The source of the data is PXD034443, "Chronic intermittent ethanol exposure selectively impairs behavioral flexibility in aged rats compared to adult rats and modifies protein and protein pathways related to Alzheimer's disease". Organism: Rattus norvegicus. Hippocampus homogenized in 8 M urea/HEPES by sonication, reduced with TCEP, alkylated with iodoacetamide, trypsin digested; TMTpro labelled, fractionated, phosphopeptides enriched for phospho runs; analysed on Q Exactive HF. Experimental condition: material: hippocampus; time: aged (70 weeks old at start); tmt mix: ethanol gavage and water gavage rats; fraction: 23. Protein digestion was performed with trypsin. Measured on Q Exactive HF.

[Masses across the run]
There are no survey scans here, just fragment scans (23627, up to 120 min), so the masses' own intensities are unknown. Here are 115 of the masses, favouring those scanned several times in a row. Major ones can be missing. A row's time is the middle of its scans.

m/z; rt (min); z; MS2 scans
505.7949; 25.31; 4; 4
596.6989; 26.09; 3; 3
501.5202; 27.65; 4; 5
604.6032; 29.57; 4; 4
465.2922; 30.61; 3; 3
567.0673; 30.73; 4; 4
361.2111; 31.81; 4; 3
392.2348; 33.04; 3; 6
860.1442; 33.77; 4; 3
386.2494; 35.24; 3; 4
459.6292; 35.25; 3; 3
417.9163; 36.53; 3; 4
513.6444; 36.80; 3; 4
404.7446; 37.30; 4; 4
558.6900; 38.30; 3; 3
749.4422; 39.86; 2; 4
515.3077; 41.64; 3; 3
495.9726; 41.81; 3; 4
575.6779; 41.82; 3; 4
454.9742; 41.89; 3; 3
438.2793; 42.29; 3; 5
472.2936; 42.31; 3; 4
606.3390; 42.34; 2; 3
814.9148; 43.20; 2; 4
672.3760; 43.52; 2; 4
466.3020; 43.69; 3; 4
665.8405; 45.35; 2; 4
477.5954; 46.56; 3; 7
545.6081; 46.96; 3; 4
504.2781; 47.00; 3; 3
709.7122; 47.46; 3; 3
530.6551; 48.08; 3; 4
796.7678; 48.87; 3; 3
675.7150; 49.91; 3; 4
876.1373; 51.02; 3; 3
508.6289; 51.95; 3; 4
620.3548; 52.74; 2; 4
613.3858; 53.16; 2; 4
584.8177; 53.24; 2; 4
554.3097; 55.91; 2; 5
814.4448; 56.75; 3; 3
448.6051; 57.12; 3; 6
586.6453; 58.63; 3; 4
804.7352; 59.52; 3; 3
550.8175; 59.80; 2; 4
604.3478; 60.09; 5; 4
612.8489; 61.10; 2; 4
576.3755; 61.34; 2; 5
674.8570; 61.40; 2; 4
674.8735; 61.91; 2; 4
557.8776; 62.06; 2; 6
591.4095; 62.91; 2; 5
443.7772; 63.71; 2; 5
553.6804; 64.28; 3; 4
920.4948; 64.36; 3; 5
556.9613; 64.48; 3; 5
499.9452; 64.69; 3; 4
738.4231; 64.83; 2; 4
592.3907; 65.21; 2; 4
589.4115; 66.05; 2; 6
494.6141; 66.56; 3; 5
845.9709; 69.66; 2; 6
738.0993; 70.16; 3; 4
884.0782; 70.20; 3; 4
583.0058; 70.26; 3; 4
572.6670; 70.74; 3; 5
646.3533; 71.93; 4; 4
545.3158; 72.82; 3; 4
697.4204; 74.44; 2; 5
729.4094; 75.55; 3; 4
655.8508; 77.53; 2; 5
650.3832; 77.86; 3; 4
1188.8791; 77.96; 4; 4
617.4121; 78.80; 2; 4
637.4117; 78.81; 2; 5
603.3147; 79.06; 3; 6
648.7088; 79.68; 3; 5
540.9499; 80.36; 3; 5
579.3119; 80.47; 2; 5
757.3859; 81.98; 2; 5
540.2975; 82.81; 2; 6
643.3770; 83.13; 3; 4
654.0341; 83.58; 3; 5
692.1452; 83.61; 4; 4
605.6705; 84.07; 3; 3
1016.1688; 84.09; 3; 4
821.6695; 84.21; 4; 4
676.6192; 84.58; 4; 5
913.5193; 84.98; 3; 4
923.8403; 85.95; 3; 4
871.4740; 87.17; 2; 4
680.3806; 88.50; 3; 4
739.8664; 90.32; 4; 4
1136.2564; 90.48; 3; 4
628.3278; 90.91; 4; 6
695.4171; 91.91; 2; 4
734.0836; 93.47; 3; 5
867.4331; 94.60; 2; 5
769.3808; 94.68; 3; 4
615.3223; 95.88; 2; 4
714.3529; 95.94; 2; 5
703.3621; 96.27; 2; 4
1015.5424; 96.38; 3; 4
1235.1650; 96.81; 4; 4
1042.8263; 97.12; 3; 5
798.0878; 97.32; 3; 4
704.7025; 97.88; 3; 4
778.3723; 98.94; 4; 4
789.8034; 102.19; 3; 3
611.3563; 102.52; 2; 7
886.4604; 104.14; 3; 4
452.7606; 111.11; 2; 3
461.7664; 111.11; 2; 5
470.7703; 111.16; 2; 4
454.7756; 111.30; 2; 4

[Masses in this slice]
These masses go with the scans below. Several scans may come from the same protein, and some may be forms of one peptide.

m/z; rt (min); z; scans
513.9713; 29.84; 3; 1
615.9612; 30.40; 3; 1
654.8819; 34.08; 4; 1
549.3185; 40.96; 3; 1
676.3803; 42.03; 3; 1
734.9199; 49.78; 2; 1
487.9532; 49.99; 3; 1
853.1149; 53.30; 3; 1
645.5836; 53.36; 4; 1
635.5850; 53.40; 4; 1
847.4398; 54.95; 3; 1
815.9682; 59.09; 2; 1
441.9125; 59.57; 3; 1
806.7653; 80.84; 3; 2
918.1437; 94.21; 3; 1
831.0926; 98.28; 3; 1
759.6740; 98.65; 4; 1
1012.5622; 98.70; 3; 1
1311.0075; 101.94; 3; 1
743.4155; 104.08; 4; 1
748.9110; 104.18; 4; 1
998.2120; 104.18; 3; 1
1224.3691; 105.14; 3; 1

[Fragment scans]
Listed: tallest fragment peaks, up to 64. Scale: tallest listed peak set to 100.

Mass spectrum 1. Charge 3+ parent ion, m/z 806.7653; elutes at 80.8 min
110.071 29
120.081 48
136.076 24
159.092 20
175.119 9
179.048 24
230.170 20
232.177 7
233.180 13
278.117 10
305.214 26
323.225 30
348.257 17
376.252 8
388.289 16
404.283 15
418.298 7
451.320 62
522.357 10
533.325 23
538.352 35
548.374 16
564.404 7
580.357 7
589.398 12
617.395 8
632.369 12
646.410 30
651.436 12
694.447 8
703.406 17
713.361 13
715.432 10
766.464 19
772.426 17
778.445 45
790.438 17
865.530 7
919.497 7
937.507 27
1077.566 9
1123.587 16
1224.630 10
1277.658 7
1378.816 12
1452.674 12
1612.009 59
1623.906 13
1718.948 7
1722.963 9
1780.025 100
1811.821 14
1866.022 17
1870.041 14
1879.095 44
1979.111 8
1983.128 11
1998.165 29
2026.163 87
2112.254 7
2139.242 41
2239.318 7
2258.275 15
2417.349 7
Ions assigned: y1 +K(tmtpro) = 451.320; y2 +S = 538.352; y3 +L = 651.436; y4 +D = 766.464; y5 +V = 865.530; b3 +(tmtpro)-QAQ = 632.369; b4 +A = 703.406; b5 +S = 790.438; b6 +F = 937.507; b7 +W = 1123.587; b8 +T = 1224.630; b5-H2O = 772.426; b6-H2O = 919.497; b9-H2O = 1277.658; F immonium = 120.081; W immonium = 159.092; cleaved tag = 305.214
Ranked matches:
1) (tmtpro)-QAQASFWTAEEVDLSK(tmtpro) | very strong, 98%
Protein: ribonucleoside-diphosphate reductase (Rrm2b, D4ADQ1)

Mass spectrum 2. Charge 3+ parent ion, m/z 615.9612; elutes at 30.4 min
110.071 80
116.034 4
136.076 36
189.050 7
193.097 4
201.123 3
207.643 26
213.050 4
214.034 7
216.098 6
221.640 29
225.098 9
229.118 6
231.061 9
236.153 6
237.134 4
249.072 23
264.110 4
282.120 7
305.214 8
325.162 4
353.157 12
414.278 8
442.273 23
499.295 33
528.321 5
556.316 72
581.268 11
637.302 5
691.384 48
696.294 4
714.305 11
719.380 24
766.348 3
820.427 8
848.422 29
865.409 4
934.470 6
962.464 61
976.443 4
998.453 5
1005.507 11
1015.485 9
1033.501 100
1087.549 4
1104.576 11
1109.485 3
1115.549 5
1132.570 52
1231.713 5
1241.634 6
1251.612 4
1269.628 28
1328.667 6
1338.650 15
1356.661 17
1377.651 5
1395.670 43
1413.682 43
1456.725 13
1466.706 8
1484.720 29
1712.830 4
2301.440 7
Ions assigned: y2 +DD = 249.072; y7 = 714.305; y10 +NAV = 998.453; b1 +(tmtpro)-H = 442.273; b1++ = 221.640; b2 +G = 499.295; b3 +G = 556.316; b4 +Y = 719.380; b5 +E = 848.422; b6 +N = 962.464; b7 +A = 1033.501; b8 +V = 1132.570; b9 +H = 1269.628; b10 +S = 1356.661; b11 +G = 1413.682; b12 +A = 1484.720; b14 +LD = 1712.830; y1-H2O = 116.034; y2-H2O = 231.061; y7-H2O = 696.294; y11-H2O = 1109.485; b7-H2O = 1015.485; b8-NH3 = 1115.549; b9-H2O = 1251.612; b10-H2O = 1338.650; b11-H2O = 1395.670; b12-H2O = 1466.706; a1 = 414.278; a3 = 528.321; a4 = 691.384; a5 = 820.427; a6 = 934.470; a7 = 1005.507; a8 = 1104.576; a9 = 1241.634; a10 = 1328.667; a12 = 1456.725; LD-CO internal = 201.123; SGA internal = 216.098; HS internal = 225.098; LD internal = 229.118; VH internal = 237.134; HSG-H2O internal = 264.110; HSG internal = 282.120; HSGA internal = 353.157; H immonium = 110.071; Y immonium = 136.076; cleaved tag = 305.214
Ranked matches:
1) (tmtpro)-HGGYENAVHSGALDD | very strong, 99%
Protein: T-complex protein 1 subunit alpha (Tcp1, P28480)

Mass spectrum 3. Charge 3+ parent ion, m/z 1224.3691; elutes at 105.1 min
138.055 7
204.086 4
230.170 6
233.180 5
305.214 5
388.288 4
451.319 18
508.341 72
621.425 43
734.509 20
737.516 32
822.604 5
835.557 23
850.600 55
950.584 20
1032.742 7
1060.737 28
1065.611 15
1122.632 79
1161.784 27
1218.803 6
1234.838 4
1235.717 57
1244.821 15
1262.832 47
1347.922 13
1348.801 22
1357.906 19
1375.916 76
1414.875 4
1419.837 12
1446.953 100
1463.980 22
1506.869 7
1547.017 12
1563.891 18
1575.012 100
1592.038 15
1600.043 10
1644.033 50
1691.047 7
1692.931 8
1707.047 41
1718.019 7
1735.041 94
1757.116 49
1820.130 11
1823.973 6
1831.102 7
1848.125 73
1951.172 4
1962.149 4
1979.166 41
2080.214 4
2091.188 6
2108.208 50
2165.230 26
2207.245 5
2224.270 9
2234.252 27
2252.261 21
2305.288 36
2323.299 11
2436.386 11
Ions assigned: y1 +K(tmtpro) = 451.319; y2 +G = 508.341; y3 +L = 621.425; y4 +L = 734.509; y5 +T = 835.557; y6 +D = 950.584; y7 +D = 1065.611; y8 +G = 1122.632; y9 +L = 1235.717; y10 +I = 1348.801; y11 +A = 1419.837; y12 +S = 1506.869; y13 +G = 1563.891; y14 +E = 1692.931; y15 +M = 1823.973; b1 +(tmtpro)-K(tmtpro) = 737.516; b2 +L = 850.600; b4 +PL = 1060.737; b5 +T = 1161.784; b6 +T = 1262.832; b7 +L = 1375.916; b8 +A = 1446.953; b9 +Q = 1575.012; b10 +C(cam) = 1735.041; b11 +L = 1848.125; b12 +M = 1979.166; b13 +E = 2108.208; b14 +G = 2165.230; b15 +S = 2252.261; b16 +A = 2323.299; b17 +I = 2436.386; b6-H2O = 1244.821; b7-H2O = 1357.906; b10-NH3 = 1718.019; b11-NH3 = 1831.102; b12-NH3 = 1962.149; b13-NH3 = 2091.188; b15-H2O = 2234.252; b16-H2O = 2305.288; a2 = 822.604; a4 = 1032.742; a6 = 1234.838; a7 = 1347.922; a9 = 1547.017; a10 = 1707.047; a11 = 1820.130; a12 = 1951.172; a13 = 2080.214; a15 = 2224.270; cleaved tag = 305.214
Ranked matches:
1) (tmtpro)-K(tmtpro)LPLTTLAQC(cam)LMEGSAILGDDTLLGK(tmtpro) | very strong, 99%
Protein: Rho GTPase-activating protein 44 (Arhgap44, F1LQX4)

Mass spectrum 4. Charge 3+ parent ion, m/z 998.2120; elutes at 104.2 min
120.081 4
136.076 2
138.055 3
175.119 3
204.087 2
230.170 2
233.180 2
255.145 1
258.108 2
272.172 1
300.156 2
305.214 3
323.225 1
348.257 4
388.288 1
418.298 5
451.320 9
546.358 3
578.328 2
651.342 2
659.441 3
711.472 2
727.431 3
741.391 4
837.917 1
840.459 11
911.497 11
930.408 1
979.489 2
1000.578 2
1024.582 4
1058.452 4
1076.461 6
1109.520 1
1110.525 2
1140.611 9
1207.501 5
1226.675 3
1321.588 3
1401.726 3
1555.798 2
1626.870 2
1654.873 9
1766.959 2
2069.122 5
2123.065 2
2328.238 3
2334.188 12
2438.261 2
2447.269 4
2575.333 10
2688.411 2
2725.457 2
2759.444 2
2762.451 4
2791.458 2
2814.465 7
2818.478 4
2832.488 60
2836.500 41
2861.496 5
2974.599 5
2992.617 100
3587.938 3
Ions assigned: nothing assigned
Ranked matches: unidentified

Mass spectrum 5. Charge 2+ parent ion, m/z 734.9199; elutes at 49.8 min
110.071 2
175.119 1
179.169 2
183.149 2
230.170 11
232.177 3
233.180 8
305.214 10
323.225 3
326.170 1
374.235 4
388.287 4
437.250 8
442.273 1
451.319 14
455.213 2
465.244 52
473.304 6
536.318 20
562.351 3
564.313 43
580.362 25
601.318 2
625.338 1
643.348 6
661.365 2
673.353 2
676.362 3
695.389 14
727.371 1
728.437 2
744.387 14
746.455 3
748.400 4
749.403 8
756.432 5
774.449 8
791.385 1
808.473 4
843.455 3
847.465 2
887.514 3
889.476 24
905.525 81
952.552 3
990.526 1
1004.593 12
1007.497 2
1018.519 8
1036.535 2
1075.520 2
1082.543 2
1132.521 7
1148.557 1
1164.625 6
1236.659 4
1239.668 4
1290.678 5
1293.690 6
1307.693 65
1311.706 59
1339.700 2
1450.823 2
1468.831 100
Ions assigned: y1 +K(tmtpro) = 451.319; y2 +E = 580.362; y3 +D = 695.389; y4 +L = 808.473; y5 +P = 905.525; y6 +V = 1004.593; b1 +(tmtpro)-C(cam) = 465.244; b2 +V = 564.313; b3 +P = 661.365; b4 +L = 774.449; b5 +D = 889.476; b6 +E = 1018.519; y2-H2O = 562.351; y5-H2O = 887.514; b4-H2O = 756.432; a1 = 437.250; a2 = 536.318; a4 = 746.455; a6 = 990.526; p = 1468.831; PLD internal = 326.170; PLDE internal = 455.213; cleaved tag = 305.214
Ranked matches:
1) (tmtpro)-C(cam)VPLDEK(tmtpro) | very strong, 99%
Protein: Arylsulfatase B (Arsb, P50430)

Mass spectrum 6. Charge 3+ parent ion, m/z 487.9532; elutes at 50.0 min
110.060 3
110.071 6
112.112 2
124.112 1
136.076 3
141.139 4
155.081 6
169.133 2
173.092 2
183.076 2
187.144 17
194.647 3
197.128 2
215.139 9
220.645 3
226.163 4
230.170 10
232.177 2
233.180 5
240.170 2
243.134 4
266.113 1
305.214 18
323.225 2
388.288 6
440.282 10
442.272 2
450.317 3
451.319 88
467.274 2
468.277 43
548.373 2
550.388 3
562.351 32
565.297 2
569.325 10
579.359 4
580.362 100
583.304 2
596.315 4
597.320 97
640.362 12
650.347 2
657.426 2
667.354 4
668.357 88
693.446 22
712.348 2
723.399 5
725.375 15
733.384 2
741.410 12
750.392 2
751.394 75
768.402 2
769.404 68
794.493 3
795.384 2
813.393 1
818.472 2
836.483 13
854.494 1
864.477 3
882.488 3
Ions assigned: y1 +K(tmtpro) = 451.319; y1++ = 226.163; y2 +E = 580.362; y3 +L = 693.446; y4 +T = 794.493; b1 +(tmtpro)-Y = 468.277; b2 +E = 597.320; b3 +A = 668.357; b4 +T = 769.404; b5 +L = 882.488; y2-H2O = 562.351; b3-H2O = 650.347; b4-H2O = 751.394; b5-H2O = 864.477; a1 = 440.282; a2 = 569.325; a3 = 640.362; a4 = 741.410; a5 = 854.494; AT-H2O internal = 155.081; AT internal = 173.092; TL-CO internal = 187.144; TL-H2O internal = 197.128; TL internal = 215.139; LE internal = 243.134; Y immonium = 136.076; cleaved tag = 305.214
Ranked matches:
1) (tmtpro)-YEATLEK(tmtpro) | very strong, 99%
Protein: Albumin (Alb, P02770)

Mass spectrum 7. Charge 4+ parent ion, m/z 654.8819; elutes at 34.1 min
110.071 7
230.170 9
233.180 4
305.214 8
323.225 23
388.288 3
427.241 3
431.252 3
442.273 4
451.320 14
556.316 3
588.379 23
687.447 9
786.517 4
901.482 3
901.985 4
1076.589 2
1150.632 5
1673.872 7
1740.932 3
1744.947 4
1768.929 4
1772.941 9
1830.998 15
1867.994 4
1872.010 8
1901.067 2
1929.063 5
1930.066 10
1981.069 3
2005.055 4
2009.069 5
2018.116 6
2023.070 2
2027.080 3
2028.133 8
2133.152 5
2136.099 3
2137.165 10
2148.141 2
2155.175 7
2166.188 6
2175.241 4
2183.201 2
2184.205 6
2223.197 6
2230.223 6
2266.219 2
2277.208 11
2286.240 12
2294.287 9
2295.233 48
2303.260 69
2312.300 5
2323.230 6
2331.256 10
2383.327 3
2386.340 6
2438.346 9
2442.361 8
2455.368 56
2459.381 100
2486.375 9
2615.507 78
Ions assigned: nothing assigned
Ranked matches: unidentified

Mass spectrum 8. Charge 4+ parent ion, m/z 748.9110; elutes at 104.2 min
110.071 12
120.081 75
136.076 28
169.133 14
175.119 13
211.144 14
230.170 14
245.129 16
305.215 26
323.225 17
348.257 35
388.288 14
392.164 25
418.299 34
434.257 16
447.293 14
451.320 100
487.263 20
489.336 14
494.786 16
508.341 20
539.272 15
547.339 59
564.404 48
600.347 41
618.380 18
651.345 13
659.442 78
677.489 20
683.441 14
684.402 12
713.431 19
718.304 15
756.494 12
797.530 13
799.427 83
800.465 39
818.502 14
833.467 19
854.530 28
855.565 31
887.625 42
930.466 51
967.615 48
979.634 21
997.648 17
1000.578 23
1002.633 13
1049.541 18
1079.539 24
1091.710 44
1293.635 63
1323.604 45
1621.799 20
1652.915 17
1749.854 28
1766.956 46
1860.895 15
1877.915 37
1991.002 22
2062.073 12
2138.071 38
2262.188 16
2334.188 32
Ions assigned: nothing assigned
Ranked matches: no confident match

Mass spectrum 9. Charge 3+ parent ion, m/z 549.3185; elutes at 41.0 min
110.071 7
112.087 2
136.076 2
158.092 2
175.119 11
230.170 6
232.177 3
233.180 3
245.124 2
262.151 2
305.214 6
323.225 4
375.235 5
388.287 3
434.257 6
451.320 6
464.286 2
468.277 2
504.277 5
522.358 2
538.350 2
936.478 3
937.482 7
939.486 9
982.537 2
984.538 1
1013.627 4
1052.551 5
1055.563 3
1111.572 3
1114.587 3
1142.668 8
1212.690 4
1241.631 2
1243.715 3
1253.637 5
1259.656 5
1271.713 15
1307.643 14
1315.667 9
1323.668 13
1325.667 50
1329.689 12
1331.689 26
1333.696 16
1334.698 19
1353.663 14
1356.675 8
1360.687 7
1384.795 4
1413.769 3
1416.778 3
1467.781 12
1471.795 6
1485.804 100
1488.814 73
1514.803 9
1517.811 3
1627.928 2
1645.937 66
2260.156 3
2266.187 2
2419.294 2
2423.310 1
Ions assigned: y1 +R = 175.119; y2 +S = 262.151; y3 +I = 375.235; y4 +E = 504.277; y7 +FK(tmtpro)E = 1212.690; b1 +(tmtpro)-E = 434.257; b3 +FK(tmtpro) = 1013.627; b4 +E = 1142.668; b5 +E = 1271.713; b6 +I = 1384.795; y1-NH3 = 158.092; y2-NH3 = 245.124; a5 = 1243.715; p = 1645.937; R-NH3 immonium = 112.087; cleaved tag = 305.214
Ranked matches:
1) (tmtpro)-EFK(tmtpro)EEISR | strong, 90%
Protein: Ubiquilin-4 (Ubqln4, D4A3P1)

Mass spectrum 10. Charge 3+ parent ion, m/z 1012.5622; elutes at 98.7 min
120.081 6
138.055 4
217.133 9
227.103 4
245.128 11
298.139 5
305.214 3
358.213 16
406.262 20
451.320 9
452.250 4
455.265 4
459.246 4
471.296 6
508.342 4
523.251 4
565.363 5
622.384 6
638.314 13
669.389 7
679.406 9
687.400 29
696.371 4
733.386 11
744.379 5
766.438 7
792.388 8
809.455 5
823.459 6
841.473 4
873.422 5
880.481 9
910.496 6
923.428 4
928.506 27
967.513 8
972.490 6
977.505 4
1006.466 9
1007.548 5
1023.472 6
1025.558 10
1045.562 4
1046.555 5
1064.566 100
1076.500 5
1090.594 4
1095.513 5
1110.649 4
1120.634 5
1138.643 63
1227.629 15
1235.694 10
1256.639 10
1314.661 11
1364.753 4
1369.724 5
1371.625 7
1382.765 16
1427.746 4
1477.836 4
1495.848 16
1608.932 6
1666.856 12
Ions assigned: y1 +K(tmtpro) = 451.320; y2 +G = 508.342; y3 +G = 565.363; y4 +G = 622.384; y5 +G = 679.406; y6 +S = 766.438; y7 +G = 823.459; y8 +G = 880.481; y9 +S = 967.513; y10 +P = 1064.566; y11 +Y = 1227.629; y12 +S = 1314.661; y13 +L = 1427.746; b1 +(tmtpro)-T = 406.262; b4 +PPS = 687.400; b6 +PG = 841.473; b7 +S = 928.506; b8 +P = 1025.558; b9 +L = 1138.643; b10 +P = 1235.694; b11 +F = 1382.765; b12 +L = 1495.848; b13 +L = 1608.932; y10-H2O = 1046.555; b4-H2O = 669.389; b7-H2O = 910.496; b8-H2O = 1007.548; b9-H2O = 1120.634; b11-H2O = 1364.753; b12-H2O = 1477.836; a9 = 1110.649; PF-CO internal = 217.133; PF internal = 245.128; LPF internal = 358.213; PGSPL internal = 452.250; PLPF internal = 455.265; LPFL internal = 471.296; PPSPGS internal = 523.251; F immonium = 120.081; cleaved tag = 305.214
Ranked matches:
1) (tmtpro)-TPPSPGSPLPFLLLSYPSGGSGGGGK(tmtpro) | very strong, 99%
Protein: RUN and FYVE domain containing 3 (Rufy3, A0A8I6ARF6)

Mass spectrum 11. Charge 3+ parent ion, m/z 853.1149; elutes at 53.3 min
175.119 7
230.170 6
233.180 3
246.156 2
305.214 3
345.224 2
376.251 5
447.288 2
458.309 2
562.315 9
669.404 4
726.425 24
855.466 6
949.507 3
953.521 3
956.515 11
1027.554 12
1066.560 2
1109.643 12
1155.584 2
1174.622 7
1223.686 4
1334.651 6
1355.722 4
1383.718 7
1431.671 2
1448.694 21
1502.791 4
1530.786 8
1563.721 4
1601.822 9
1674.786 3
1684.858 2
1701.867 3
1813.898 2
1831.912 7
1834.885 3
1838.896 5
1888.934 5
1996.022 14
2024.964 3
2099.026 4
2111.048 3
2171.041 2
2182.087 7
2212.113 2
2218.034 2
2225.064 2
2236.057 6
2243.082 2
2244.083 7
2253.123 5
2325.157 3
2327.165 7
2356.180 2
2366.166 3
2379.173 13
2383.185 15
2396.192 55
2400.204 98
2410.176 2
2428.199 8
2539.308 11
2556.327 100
Ions assigned: y1 +R = 175.119; y2 +A = 246.156; y3 +V = 345.224; y4 +L = 458.309; y6 +PN = 669.404; y7 +G = 726.425; y8 +E = 855.466; y9 +T = 956.515; y10 +A = 1027.554; y11 +F = 1174.622; y12 +C(cam) = 1334.651; y13 +N = 1448.694; y14 +D = 1563.721; y15 +K(tmtpro) = 1996.022; y16 +D = 2111.048; y17 +A = 2182.087; b1 +(tmtpro)-A = 376.251; b2 +A = 447.288; b3 +D = 562.315; b5 +K(tmtpro)D = 1109.643; b6 +N = 1223.686; b7 +C(cam) = 1383.718; b8 +F = 1530.786; b9 +A = 1601.822; b11 +TE = 1831.912; b12 +G = 1888.934; y13-NH3 = 1431.671; b10-H2O = 1684.858; b11-H2O = 1813.898; a7 = 1355.722; a8 = 1502.791; cleaved tag = 305.214
Ranked matches:
1) (tmtpro)-AADK(tmtpro)DNC(cam)FATEGPNLVAR | very strong, 99%
Protein: Albumin (Alb, P02770)

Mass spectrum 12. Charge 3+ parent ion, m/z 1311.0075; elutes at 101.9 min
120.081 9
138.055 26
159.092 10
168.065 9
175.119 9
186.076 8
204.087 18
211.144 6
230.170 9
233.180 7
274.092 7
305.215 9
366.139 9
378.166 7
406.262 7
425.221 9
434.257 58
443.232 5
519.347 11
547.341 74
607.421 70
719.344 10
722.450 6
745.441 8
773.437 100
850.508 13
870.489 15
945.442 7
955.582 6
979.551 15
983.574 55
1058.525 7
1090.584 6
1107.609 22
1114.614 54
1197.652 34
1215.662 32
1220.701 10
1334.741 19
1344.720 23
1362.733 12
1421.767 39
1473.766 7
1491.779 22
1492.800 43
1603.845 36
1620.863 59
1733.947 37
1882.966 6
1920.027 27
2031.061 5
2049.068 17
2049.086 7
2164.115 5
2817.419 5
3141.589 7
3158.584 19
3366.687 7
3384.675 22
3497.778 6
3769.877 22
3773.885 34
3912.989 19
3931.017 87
Ions assigned: y1 +R = 175.119; y2 +K(tmtpro) = 607.421; y3 +D = 722.450; y4 +Q = 850.508; y5 +E = 979.551; y6 +Q = 1107.609; y7 +I = 1220.701; y8 +N = 1334.741; y9 +S = 1421.767; y10 +A = 1492.800; y11 +Q = 1620.863; y12 +I = 1733.947; y13 +W = 1920.027; y14 +E = 2049.068; y20 = 2817.419; y23 +PLM = 3158.584; y25 +PE = 3384.675; y26 +L = 3497.778; b1 +(tmtpro)-E = 434.257; b2 +L = 547.341; b4 +PE = 773.437; b5 +P = 870.489; b6 +L = 983.574; b7 +M = 1114.614; b8 +T = 1215.662; b9 +F = 1362.733; b10 +E = 1491.779; y6-NH3 = 1090.584; y11-NH3 = 1603.845; y14-H2O = 2031.061; y25-H2O = 3366.687; b8-H2O = 1197.652; b9-H2O = 1344.720; b10-H2O = 1473.766; a1 = 406.262; a2 = 519.347; a4 = 745.441; a6 = 955.582; p = 3931.017; LP internal = 211.144; TFE internal = 378.166; PLMT internal = 443.232; PLMTFE internal = 719.344; F immonium = 120.081; W immonium = 159.092; cleaved tag = 305.215
Ranked matches:
1) (tmtpro)-ELPEPLMTFELYDEWIQASNIQEQDK(tmtpro)R | very strong, 99%
Protein: Rho GTPase-activating protein 44 (Arhgap44, F1LQX4)

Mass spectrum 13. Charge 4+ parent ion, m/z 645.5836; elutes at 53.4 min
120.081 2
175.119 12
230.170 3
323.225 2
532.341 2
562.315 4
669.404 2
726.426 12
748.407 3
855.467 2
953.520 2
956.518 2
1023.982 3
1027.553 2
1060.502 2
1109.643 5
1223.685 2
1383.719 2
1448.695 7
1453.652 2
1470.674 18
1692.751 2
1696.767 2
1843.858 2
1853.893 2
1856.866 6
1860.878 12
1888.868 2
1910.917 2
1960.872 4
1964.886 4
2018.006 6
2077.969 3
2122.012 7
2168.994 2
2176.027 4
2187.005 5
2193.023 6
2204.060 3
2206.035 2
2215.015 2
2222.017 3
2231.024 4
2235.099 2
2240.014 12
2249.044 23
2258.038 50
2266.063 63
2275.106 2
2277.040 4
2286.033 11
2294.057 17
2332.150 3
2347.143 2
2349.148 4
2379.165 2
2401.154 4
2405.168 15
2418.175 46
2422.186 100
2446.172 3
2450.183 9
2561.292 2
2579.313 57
Ions assigned: nothing assigned
Ranked matches: no reliable match

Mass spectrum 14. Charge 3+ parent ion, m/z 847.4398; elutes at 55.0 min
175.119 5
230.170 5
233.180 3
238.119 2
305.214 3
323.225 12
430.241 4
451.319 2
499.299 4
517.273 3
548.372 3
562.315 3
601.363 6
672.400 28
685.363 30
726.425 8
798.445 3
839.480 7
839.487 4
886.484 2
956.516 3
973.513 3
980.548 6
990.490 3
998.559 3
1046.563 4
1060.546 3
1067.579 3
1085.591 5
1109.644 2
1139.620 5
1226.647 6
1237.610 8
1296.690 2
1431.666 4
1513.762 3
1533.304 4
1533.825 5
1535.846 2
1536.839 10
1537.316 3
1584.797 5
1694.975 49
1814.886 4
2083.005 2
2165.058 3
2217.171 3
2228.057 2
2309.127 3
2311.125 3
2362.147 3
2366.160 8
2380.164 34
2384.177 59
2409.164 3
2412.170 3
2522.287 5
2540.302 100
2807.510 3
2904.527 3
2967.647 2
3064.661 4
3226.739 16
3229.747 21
Ions assigned: y1 +R = 175.119; y7 = 726.425; y9 +TE = 956.516; y13 = 1431.666; y17 = 2165.058; b3 +(tmtpro)-AAD = 562.315; b5 +K(tmtpro)D = 1109.644; b8 +N(-nh3)C(cam)F = 1513.762; b9 +A = 1584.797; b11 +TE = 1814.886; b14 +GPN = 2083.005; p = 2540.302; cleaved tag = 305.214
Ranked matches:
1) (tmtpro)-AADK(tmtpro)DN(-nh3)C(cam)FATEGPNLVAR | weak, 40%
Protein: Albumin (Alb, P02770), if the peptide is right

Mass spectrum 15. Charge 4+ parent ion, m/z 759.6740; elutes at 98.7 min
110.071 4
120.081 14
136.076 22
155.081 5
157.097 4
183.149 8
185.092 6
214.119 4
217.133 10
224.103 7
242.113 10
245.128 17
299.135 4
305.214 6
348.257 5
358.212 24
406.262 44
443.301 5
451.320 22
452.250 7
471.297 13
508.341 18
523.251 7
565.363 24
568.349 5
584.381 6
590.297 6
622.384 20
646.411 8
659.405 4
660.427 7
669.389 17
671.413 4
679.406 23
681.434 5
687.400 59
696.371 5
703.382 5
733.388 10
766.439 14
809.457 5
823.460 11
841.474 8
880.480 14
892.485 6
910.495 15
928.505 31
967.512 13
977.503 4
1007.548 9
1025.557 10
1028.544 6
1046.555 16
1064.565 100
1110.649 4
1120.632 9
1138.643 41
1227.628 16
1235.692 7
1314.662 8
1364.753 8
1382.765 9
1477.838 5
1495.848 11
The same neutral mass as scan 10, in a different charge state and at about the same time. Recurring here: that scan's y5, y6, y7, y8, y9, y10, y11 and y12.
Ions assigned: y1 +K(tmtpro) = 451.320; y2 +G = 508.341; y3 +G = 565.363; y4 +G = 622.384; y5 +G = 679.406; y6 +S = 766.439; y7 +G = 823.460; y8 +G = 880.480; y9 +S = 967.512; y10 +P = 1064.565; y11 +Y = 1227.628; y12 +S = 1314.662; b1 +(tmtpro)-T = 406.262; b4 +PPS = 687.400; b6 +PG = 841.474; b7 +S = 928.505; b8 +P = 1025.557; b9 +L = 1138.643; b10 +P = 1235.692; b11 +F = 1382.765; b12 +L = 1495.848; y10-H2O = 1046.555; y16-NH3++ = 892.485; b4-H2O = 669.389; b7-H2O = 910.495; b8-H2O = 1007.548; b9-H2O = 1120.632; b11-H2O = 1364.753; b12-H2O = 1477.838; a4 = 659.405; a9 = 1110.649; PG internal = 155.081; PS-CO internal = 157.097; PS internal = 185.092; PF-CO internal = 217.133; SPG-H2O internal = 224.103; SPG internal = 242.113; PF internal = 245.128; PSGG internal = 299.135; LPF internal = 358.212; PGSPL internal = 452.250; LPFL internal = 471.297; PPSPGS internal = 523.251; PLPFL internal = 568.349; PFLLL internal = 584.381; PFLLLS internal = 671.413; PLPFLL internal = 681.434; F immonium = 120.081; Y immonium = 136.076; cleaved tag = 305.214
Ranked matches:
1) (tmtpro)-TPPSPGSPLPFLLLSYPSGGSGGGGK(tmtpro) | very strong, 99%
Protein: RUN and FYVE domain containing 3 (Rufy3, A0A8I6ARF6)

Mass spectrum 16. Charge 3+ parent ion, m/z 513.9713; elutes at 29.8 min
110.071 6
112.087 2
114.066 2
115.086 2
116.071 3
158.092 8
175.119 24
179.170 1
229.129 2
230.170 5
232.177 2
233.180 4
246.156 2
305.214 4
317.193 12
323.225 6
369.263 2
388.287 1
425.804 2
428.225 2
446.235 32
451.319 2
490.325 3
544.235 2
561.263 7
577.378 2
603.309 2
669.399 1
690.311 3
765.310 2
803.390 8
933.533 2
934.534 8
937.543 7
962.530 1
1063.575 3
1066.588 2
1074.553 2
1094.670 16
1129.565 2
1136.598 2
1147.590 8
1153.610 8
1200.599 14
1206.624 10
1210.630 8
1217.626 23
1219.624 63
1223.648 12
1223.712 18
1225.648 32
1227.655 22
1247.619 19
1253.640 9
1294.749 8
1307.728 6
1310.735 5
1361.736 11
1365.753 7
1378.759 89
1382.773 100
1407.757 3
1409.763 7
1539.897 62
Ions assigned: y1 +R = 175.119; y2 +A = 246.156; y3 +A = 317.193; y4 +E = 446.235; y5 +D = 561.263; y6 +E = 690.311; y7 +L = 803.390; b1++ +(tmtpro)-K(tmtpro) = 369.263; b2++ +L = 425.804; b3++ +E = 490.325; b4 +D = 1094.670; b5 +E = 1223.712; b6 +A = 1294.749; y1-NH3 = 158.092; y2-NH3 = 229.129; y4-H2O = 428.225; y5-NH3 = 544.235; p = 1539.897; R-NH3 immonium = 112.087; cleaved tag = 305.214
Ranked matches:
1) (tmtpro)-K(tmtpro)LEDEAAR | very strong, 99%
Protein: Intersectin 2 (Itsn2, A0A8I6A8K6)

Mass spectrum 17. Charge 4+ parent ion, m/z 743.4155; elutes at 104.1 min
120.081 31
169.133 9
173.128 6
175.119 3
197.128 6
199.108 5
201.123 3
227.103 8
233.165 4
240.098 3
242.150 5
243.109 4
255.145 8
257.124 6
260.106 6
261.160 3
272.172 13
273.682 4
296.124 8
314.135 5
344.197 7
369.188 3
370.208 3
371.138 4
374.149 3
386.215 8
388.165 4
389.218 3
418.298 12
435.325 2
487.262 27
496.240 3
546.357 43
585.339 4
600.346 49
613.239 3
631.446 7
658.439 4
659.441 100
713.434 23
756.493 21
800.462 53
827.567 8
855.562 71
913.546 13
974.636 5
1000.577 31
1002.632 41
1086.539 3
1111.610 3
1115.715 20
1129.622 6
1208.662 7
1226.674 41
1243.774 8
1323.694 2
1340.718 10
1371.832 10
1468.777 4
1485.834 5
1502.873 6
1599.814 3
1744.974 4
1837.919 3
Ions assigned: y1 +R = 175.119; y2 +P = 272.172; y3 +N = 386.215; y4 +T = 487.262; y5 +L = 600.346; y6 +I = 713.434; y7 +S = 800.462; y8 +L = 913.546; y9 +S = 1000.577; y10 +E = 1129.622; y11 +P = 1226.674; y12 +N = 1340.718; y13 +Q = 1468.777; y14 +M = 1599.814; b1 +(tmtpro)-L = 418.298; b2 +Q = 546.357; b3 +L = 659.441; b4 +P = 756.493; b5 +V = 855.562; b6 +F = 1002.632; b7 +L = 1115.715; b8 +Q = 1243.774; b9 +Q = 1371.832; b10 +M = 1502.873; b12 +QN = 1744.974; y2-NH3 = 255.145; y3-NH3 = 369.188; y10-H2O = 1111.610; y11-H2O = 1208.662; y12-NH3 = 1323.694; y16-H2O = 1837.919; b10-NH3 = 1485.834; a3 = 631.446; a5 = 827.567; a6 = 974.636; PV-CO internal = 169.133; SL-CO internal = 173.128; PV internal = 197.128; PE-CO internal = 199.108; SL internal = 201.123; PE internal = 227.103; FL-CO internal = 233.165; QL internal = 242.150; QN internal = 243.109; QQ internal = 257.124; QM internal = 260.106; FL internal = 261.160; PES-H2O internal = 296.124; PES internal = 314.135; PVF internal = 344.197; LQQ internal = 370.208; MQN internal = 374.149; QQM internal = 388.165; FLQ internal = 389.218; PVFLQ internal = 585.339; F immonium = 120.081
Ranked matches:
1) (tmtpro)-LQLPVFLQQMQNPESLSILTNPR | very strong, 99%
Protein: Ubiquilin-4 (Ubqln4, D4A3P1)

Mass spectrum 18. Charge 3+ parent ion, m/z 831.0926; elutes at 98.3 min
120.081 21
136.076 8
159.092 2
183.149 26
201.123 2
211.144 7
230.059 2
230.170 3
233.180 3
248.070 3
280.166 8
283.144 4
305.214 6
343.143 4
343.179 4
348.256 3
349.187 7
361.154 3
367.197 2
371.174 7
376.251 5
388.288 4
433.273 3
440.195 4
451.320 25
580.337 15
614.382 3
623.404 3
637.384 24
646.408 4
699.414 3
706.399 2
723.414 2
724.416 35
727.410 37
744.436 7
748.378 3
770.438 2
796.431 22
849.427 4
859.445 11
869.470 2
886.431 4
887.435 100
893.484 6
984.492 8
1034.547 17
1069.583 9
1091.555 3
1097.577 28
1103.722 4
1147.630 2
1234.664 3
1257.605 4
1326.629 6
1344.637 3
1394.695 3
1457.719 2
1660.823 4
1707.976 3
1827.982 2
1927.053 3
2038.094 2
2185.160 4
Ions assigned: y1 +K(tmtpro) = 451.320; y3 +GE = 637.384; y4 +S = 724.416; y6 +FY = 1034.547; y7 +L = 1147.630; y8 +S = 1234.664; y9 +C(cam) = 1394.695; b1 +(tmtpro)-A = 376.251; b2 +G = 433.273; b3 +F = 580.337; b4 +F = 727.410; b5 +C(cam) = 887.435; b6 +P = 984.492; b7 +I = 1097.577; b8 +C(cam) = 1257.605; b9 +S = 1344.637; b10 +L = 1457.719; y4-H2O = 706.399; y5-H2O = 869.470; b9-H2O = 1326.629; a1 = 348.256; a4 = 699.414; a5 = 859.445; a7 = 1069.583; PI-CO internal = 183.149; SL internal = 201.123; PI internal = 211.144; C(cam)S-H2O internal = 230.059; C(cam)S internal = 248.070; IC(cam)S-H2O internal = 343.143; IC(cam)S internal = 361.154; C(cam)PI internal = 371.174; F immonium = 120.081; Y immonium = 136.076; cleaved tag = 305.214
Ranked matches:
1) (tmtpro)-AGFFC(cam)PIC(cam)SLFYSGEK(tmtpro) | very strong, 99%
Protein: Zinc finger protein 638 (Zfp638, A0ABK0LYF2)

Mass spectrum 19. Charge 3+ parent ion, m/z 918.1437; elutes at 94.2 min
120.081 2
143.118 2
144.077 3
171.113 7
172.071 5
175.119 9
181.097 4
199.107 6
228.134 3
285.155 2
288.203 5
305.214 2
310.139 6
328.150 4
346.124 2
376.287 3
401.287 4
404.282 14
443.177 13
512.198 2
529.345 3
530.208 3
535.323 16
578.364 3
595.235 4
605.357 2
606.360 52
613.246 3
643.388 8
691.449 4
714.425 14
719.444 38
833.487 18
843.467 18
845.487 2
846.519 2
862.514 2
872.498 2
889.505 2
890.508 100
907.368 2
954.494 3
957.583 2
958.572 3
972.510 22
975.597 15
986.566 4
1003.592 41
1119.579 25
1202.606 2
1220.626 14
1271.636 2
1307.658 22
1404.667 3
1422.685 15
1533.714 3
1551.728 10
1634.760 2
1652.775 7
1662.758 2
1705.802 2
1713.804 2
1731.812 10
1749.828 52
Ions assigned: y1 +R = 175.119; y2 +L = 288.203; y3 +L = 401.287; y4 +Q = 529.345; y5 +N = 643.388; y6 +A = 714.425; y7 +E = 843.467; y8 +E = 972.510; y9 +F = 1119.579; y10 +T = 1220.626; y11 +S = 1307.658; y12 +D = 1422.685; y13 +E = 1551.728; y14 +T = 1652.775; y15 +P = 1749.828; b1 +(tmtpro)-V = 404.282; b2 +M = 535.323; b3 +A = 606.360; b4 +I = 719.444; b5 +N = 833.487; b6 +G = 890.508; b7 +I = 1003.592; y8-H2O = 954.494; y10-H2O = 1202.606; y12-H2O = 1404.667; y13-H2O = 1533.714; y14-H2O = 1634.760; y15-H2O = 1731.812; b6-H2O = 872.498; b7-NH3 = 986.566; a1 = 376.287; a3 = 578.364; a4 = 691.449; a6 = 862.514; a7 = 975.597; GI-CO internal = 143.118; NG-CO internal = 144.077; GI internal = 171.113; NG internal = 172.071; PT-H2O internal = 181.097; PT internal = 199.107; IN internal = 228.134; ING internal = 285.155; PTE-H2O internal = 310.139; PTE internal = 328.150; TED internal = 346.124; PTED internal = 443.177; PTEDS internal = 530.208; F immonium = 120.081; cleaved tag = 305.214
Ranked matches:
1) (tmtpro)-VMAINGIPTEDSTFEEANQLLR | very strong, 99%
Protein: Glutamate receptor-interacting protein 1 (Grip1, P97879)

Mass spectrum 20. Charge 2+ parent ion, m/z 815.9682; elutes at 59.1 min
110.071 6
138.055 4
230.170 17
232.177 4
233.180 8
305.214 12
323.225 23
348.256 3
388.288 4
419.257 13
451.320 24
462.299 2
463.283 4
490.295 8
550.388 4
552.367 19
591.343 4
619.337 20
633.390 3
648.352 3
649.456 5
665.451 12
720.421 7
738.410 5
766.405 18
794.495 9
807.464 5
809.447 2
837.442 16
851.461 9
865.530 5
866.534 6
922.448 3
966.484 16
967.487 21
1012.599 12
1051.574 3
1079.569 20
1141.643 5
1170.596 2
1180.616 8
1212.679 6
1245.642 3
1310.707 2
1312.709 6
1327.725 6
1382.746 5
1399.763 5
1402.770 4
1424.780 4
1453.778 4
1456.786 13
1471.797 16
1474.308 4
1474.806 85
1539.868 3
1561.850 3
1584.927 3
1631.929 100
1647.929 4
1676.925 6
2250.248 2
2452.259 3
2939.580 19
Ions assigned: y1 +K(tmtpro) = 451.320; y2 +T = 552.367; y3 +I = 665.451; y4 +E = 794.495; y5 +A = 865.530; y6 +F = 1012.599; y7 +E = 1141.643; y8 +A = 1212.679; b1 +(tmtpro)-N = 419.257; b2 +A = 490.295; b3 +E = 619.337; b4 +F = 766.405; b5 +A = 837.442; b6 +E = 966.484; b7 +I = 1079.569; b8 +T = 1180.616; a2 = 462.299; a3 = 591.343; a4 = 738.410; a5 = 809.447; a7 = 1051.574; cleaved tag = 305.214; y5 iso1 = 866.534
Ranked matches:
1) (tmtpro)-NAEFAEITK(tmtpro) | very strong, 99%
Protein: Albumin (Alb, P02770)

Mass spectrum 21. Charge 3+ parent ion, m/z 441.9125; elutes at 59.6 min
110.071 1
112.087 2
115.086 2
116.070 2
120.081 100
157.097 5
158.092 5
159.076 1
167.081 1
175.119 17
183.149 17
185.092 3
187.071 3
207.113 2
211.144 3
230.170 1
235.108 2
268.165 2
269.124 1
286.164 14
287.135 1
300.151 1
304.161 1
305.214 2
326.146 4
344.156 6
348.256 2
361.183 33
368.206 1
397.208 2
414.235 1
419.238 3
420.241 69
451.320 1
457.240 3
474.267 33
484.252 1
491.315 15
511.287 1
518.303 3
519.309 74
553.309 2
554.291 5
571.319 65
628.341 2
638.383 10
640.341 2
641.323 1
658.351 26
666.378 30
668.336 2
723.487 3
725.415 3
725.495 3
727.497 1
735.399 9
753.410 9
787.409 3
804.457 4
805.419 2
Ions assigned: y1 +R = 175.119; y2 +E = 304.161; y3 +G = 361.183; y4 +I = 474.267; y5 +P = 571.319; y5++ = 286.164; y6 +S = 658.351; y7 +F = 805.419; b1 +(tmtpro)-D = 420.241; b2 +V = 519.309; b3 +F = 666.378; b4 +S = 753.410; y1-NH3 = 158.092; y2-NH3 = 287.135; y3-NH3 = 344.156; y4-NH3 = 457.240; y5-H2O = 553.309; y5-NH3 = 554.291; y6-H2O = 640.341; y6-NH3 = 641.323; y7-H2O = 787.409; b4-H2O = 735.399; a2 = 491.315; a3 = 638.383; a4 = 725.415; SP-CO internal = 157.097; GE-CO internal = 159.076; SP-H2O internal = 167.081; PI-CO internal = 183.149; SP internal = 185.092; GE internal = 187.071; FS-CO internal = 207.113; PI internal = 211.144; FS internal = 235.108; PIG internal = 268.165; PIGE internal = 397.208; R-NH3 immonium = 112.087; F immonium = 120.081; cleaved tag = 305.214
Ranked matches:
1) (tmtpro)-DVFSPIGER | very strong, 99%
Protein: Aminopeptidase (Npepps, F1M9V7)

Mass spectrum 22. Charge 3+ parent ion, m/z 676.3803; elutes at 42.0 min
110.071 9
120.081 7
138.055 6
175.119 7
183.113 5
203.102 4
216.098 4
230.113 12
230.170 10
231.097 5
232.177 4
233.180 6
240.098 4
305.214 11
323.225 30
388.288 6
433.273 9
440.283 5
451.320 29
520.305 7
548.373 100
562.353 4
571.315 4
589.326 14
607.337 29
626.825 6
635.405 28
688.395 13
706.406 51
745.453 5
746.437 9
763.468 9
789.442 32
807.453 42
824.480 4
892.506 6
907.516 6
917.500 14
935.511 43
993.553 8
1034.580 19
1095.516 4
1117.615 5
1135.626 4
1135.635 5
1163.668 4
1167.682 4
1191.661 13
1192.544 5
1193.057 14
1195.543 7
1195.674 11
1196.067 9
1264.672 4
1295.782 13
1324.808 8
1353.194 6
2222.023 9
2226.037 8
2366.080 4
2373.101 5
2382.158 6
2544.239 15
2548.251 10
Ions assigned: y1 +K(tmtpro) = 451.320; y2 +P = 548.373; y3 +S = 635.405; y4 +Q = 763.468; y5 +E = 892.506; y6 +T = 993.553; b1 +(tmtpro)-Q = 433.273; b2 +S = 520.305; b3 +S = 607.337; b4 +V = 706.406; b5 +T = 807.453; b6 +Q = 935.511; b7 +V = 1034.580; b8 +T = 1135.626; b9 +E = 1264.672; y4-H2O = 745.453; y4-NH3 = 746.437; b3-H2O = 589.326; b4-H2O = 688.395; b5-H2O = 789.442; b6-H2O = 917.500; b8-H2O = 1117.615; a6 = 907.516; TE-CO internal = 203.102; QS internal = 216.098; TQ internal = 230.113; TE internal = 231.097; cleaved tag = 305.214
Ranked matches:
1) (tmtpro)-QSSVTQVTEQSPK(tmtpro) | very strong, 99%
Protein: Zinc finger protein 638 (Zfp638, A0ABK0LYF2)

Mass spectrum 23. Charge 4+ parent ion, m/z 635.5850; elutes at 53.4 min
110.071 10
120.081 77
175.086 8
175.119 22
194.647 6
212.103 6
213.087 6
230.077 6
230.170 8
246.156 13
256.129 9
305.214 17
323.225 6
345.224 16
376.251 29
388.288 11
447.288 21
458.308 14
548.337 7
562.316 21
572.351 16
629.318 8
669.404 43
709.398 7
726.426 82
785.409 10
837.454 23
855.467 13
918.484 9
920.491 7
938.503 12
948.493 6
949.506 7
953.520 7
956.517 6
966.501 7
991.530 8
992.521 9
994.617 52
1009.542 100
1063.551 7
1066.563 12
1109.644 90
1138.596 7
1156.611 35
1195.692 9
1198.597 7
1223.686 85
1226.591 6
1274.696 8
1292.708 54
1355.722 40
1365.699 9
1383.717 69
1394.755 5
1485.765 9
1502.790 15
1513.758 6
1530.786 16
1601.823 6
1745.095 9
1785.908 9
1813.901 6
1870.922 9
Against scan 11, the neutral mass is about 18.01 Da lighter. Shared peaks include scan 11's b9, y1, y2, y3, y4, y6, y7 and y8. Shifted by that mass: scan 11's b11 to 1813.901, b12 to 1870.922, y9 to 938.503, y10 to 1009.542, y11 to 1156.611.
Ions assigned: y1 +R = 175.119; y2 +A = 246.156; y3 +V = 345.224; y4 +L = 458.308; y5 +N = 572.351; y6 +P = 669.404; y7 +G = 726.426; y8 +E = 855.467; y9 +T(-h2o) = 938.503; y10 +A = 1009.542; y11 +F = 1156.611; b1 +(tmtpro)-A = 376.251; b2 +A = 447.288; b3 +D = 562.316; b4 +K(tmtpro) = 994.617; b5 +D = 1109.644; b6 +N = 1223.686; b7 +C(cam) = 1383.717; b8 +F = 1530.786; b9 +A = 1601.823; b11 +T(-h2o)E = 1813.901; b12 +G = 1870.922; y7-NH3 = 709.398; y8-H2O = 837.454; y9-H2O = 920.491; y10-H2O = 991.530; y10-NH3 = 992.521; y11-H2O = 1138.596; b7-H2O = 1365.699; b8-NH3 = 1513.758; a6 = 1195.692; a7 = 1355.722; a8 = 1502.790; a11 = 1785.908; PN internal = 212.103; T(-h2o)E internal = 213.087; DN internal = 230.077; DK(tmtpro) internal = 548.337; F immonium = 120.081; cleaved tag = 305.214
Ranked matches:
1) (tmtpro)-AADK(tmtpro)DNC(cam)FAT(-h2o)EGPNLVAR | strong, 85%
Protein: Albumin (Alb, P02770)

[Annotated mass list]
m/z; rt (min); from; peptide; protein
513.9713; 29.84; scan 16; (tmtpro)-K(tmtpro)LEDEAAR; Itsn2
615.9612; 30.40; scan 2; (tmtpro)-HGGYENAVHSGALDD; Tcp1
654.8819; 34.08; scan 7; no label; -
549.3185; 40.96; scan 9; (tmtpro)-EFK(tmtpro)EEISR; Ubqln4
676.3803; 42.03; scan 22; (tmtpro)-QSSVTQVTEQSPK(tmtpro); Zfp638
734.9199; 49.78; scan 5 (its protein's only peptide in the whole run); (tmtpro)-C(cam)VPLDEK(tmtpro); Arsb (rests on one peptide)
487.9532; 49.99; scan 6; (tmtpro)-YEATLEK(tmtpro); Alb
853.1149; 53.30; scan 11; (tmtpro)-AADK(tmtpro)DNC(cam)FATEGPNLVAR; Alb
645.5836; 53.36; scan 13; no label; -
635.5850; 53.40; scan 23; (tmtpro)-AADK(tmtpro)DNC(cam)FAT(-h2o)EGPNLVAR; Alb
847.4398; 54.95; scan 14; (tmtpro)-AADK(tmtpro)DN(-nh3)C(cam)FATEGPNLVAR (only a guess); Alb, if the peptide is right
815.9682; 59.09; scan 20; (tmtpro)-NAEFAEITK(tmtpro); Alb
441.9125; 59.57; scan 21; (tmtpro)-DVFSPIGER; Npepps
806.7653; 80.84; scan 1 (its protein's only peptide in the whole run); (tmtpro)-QAQASFWTAEEVDLSK(tmtpro); Rrm2b (rests on one peptide)
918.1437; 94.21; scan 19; (tmtpro)-VMAINGIPTEDSTFEEANQLLR; Grip1
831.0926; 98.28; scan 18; (tmtpro)-AGFFC(cam)PIC(cam)SLFYSGEK(tmtpro); Zfp638
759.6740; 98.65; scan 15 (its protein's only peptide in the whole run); (tmtpro)-TPPSPGSPLPFLLLSYPSGGSGGGGK(tmtpro); Rufy3 (rests on one peptide)
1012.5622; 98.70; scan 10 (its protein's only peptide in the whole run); (tmtpro)-TPPSPGSPLPFLLLSYPSGGSGGGGK(tmtpro); Rufy3 (rests on one peptide)
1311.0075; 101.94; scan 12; (tmtpro)-ELPEPLMTFELYDEWIQASNIQEQDK(tmtpro)R; Arhgap44
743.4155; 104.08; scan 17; (tmtpro)-LQLPVFLQQMQNPESLSILTNPR; Ubqln4
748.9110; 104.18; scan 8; no label; -
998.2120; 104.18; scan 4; no label; -
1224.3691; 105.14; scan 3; (tmtpro)-K(tmtpro)LPLTTLAQC(cam)LMEGSAILGDDTLLGK(tmtpro); Arhgap44

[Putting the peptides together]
- Scans 3 and 12: 2 peptides of Rho GTPase-activating protein 44 (Arhgap44, F1LQX4). These scans cover residues 68-93 and 333-359 of its 814 residues.
- Scans 6, 11, 20 and 23: 3 peptides of Albumin (Alb, P02770). These scans cover residues 249-257, 377-383 and 585-602 of its 608 residues. Scan 14 may belong here too.
- Scans 9 and 17: 2 peptides of Ubiquilin-4 (Ubqln4, D4A3P1). These scans cover residues 36-43 and 436-458 of its 595 residues.
- Scans 18 and 22: 2 peptides of Zinc finger protein 638 (Zfp638, A0ABK0LYF2). These scans cover residues 214-226 and 1965-1980 of its 2017 residues.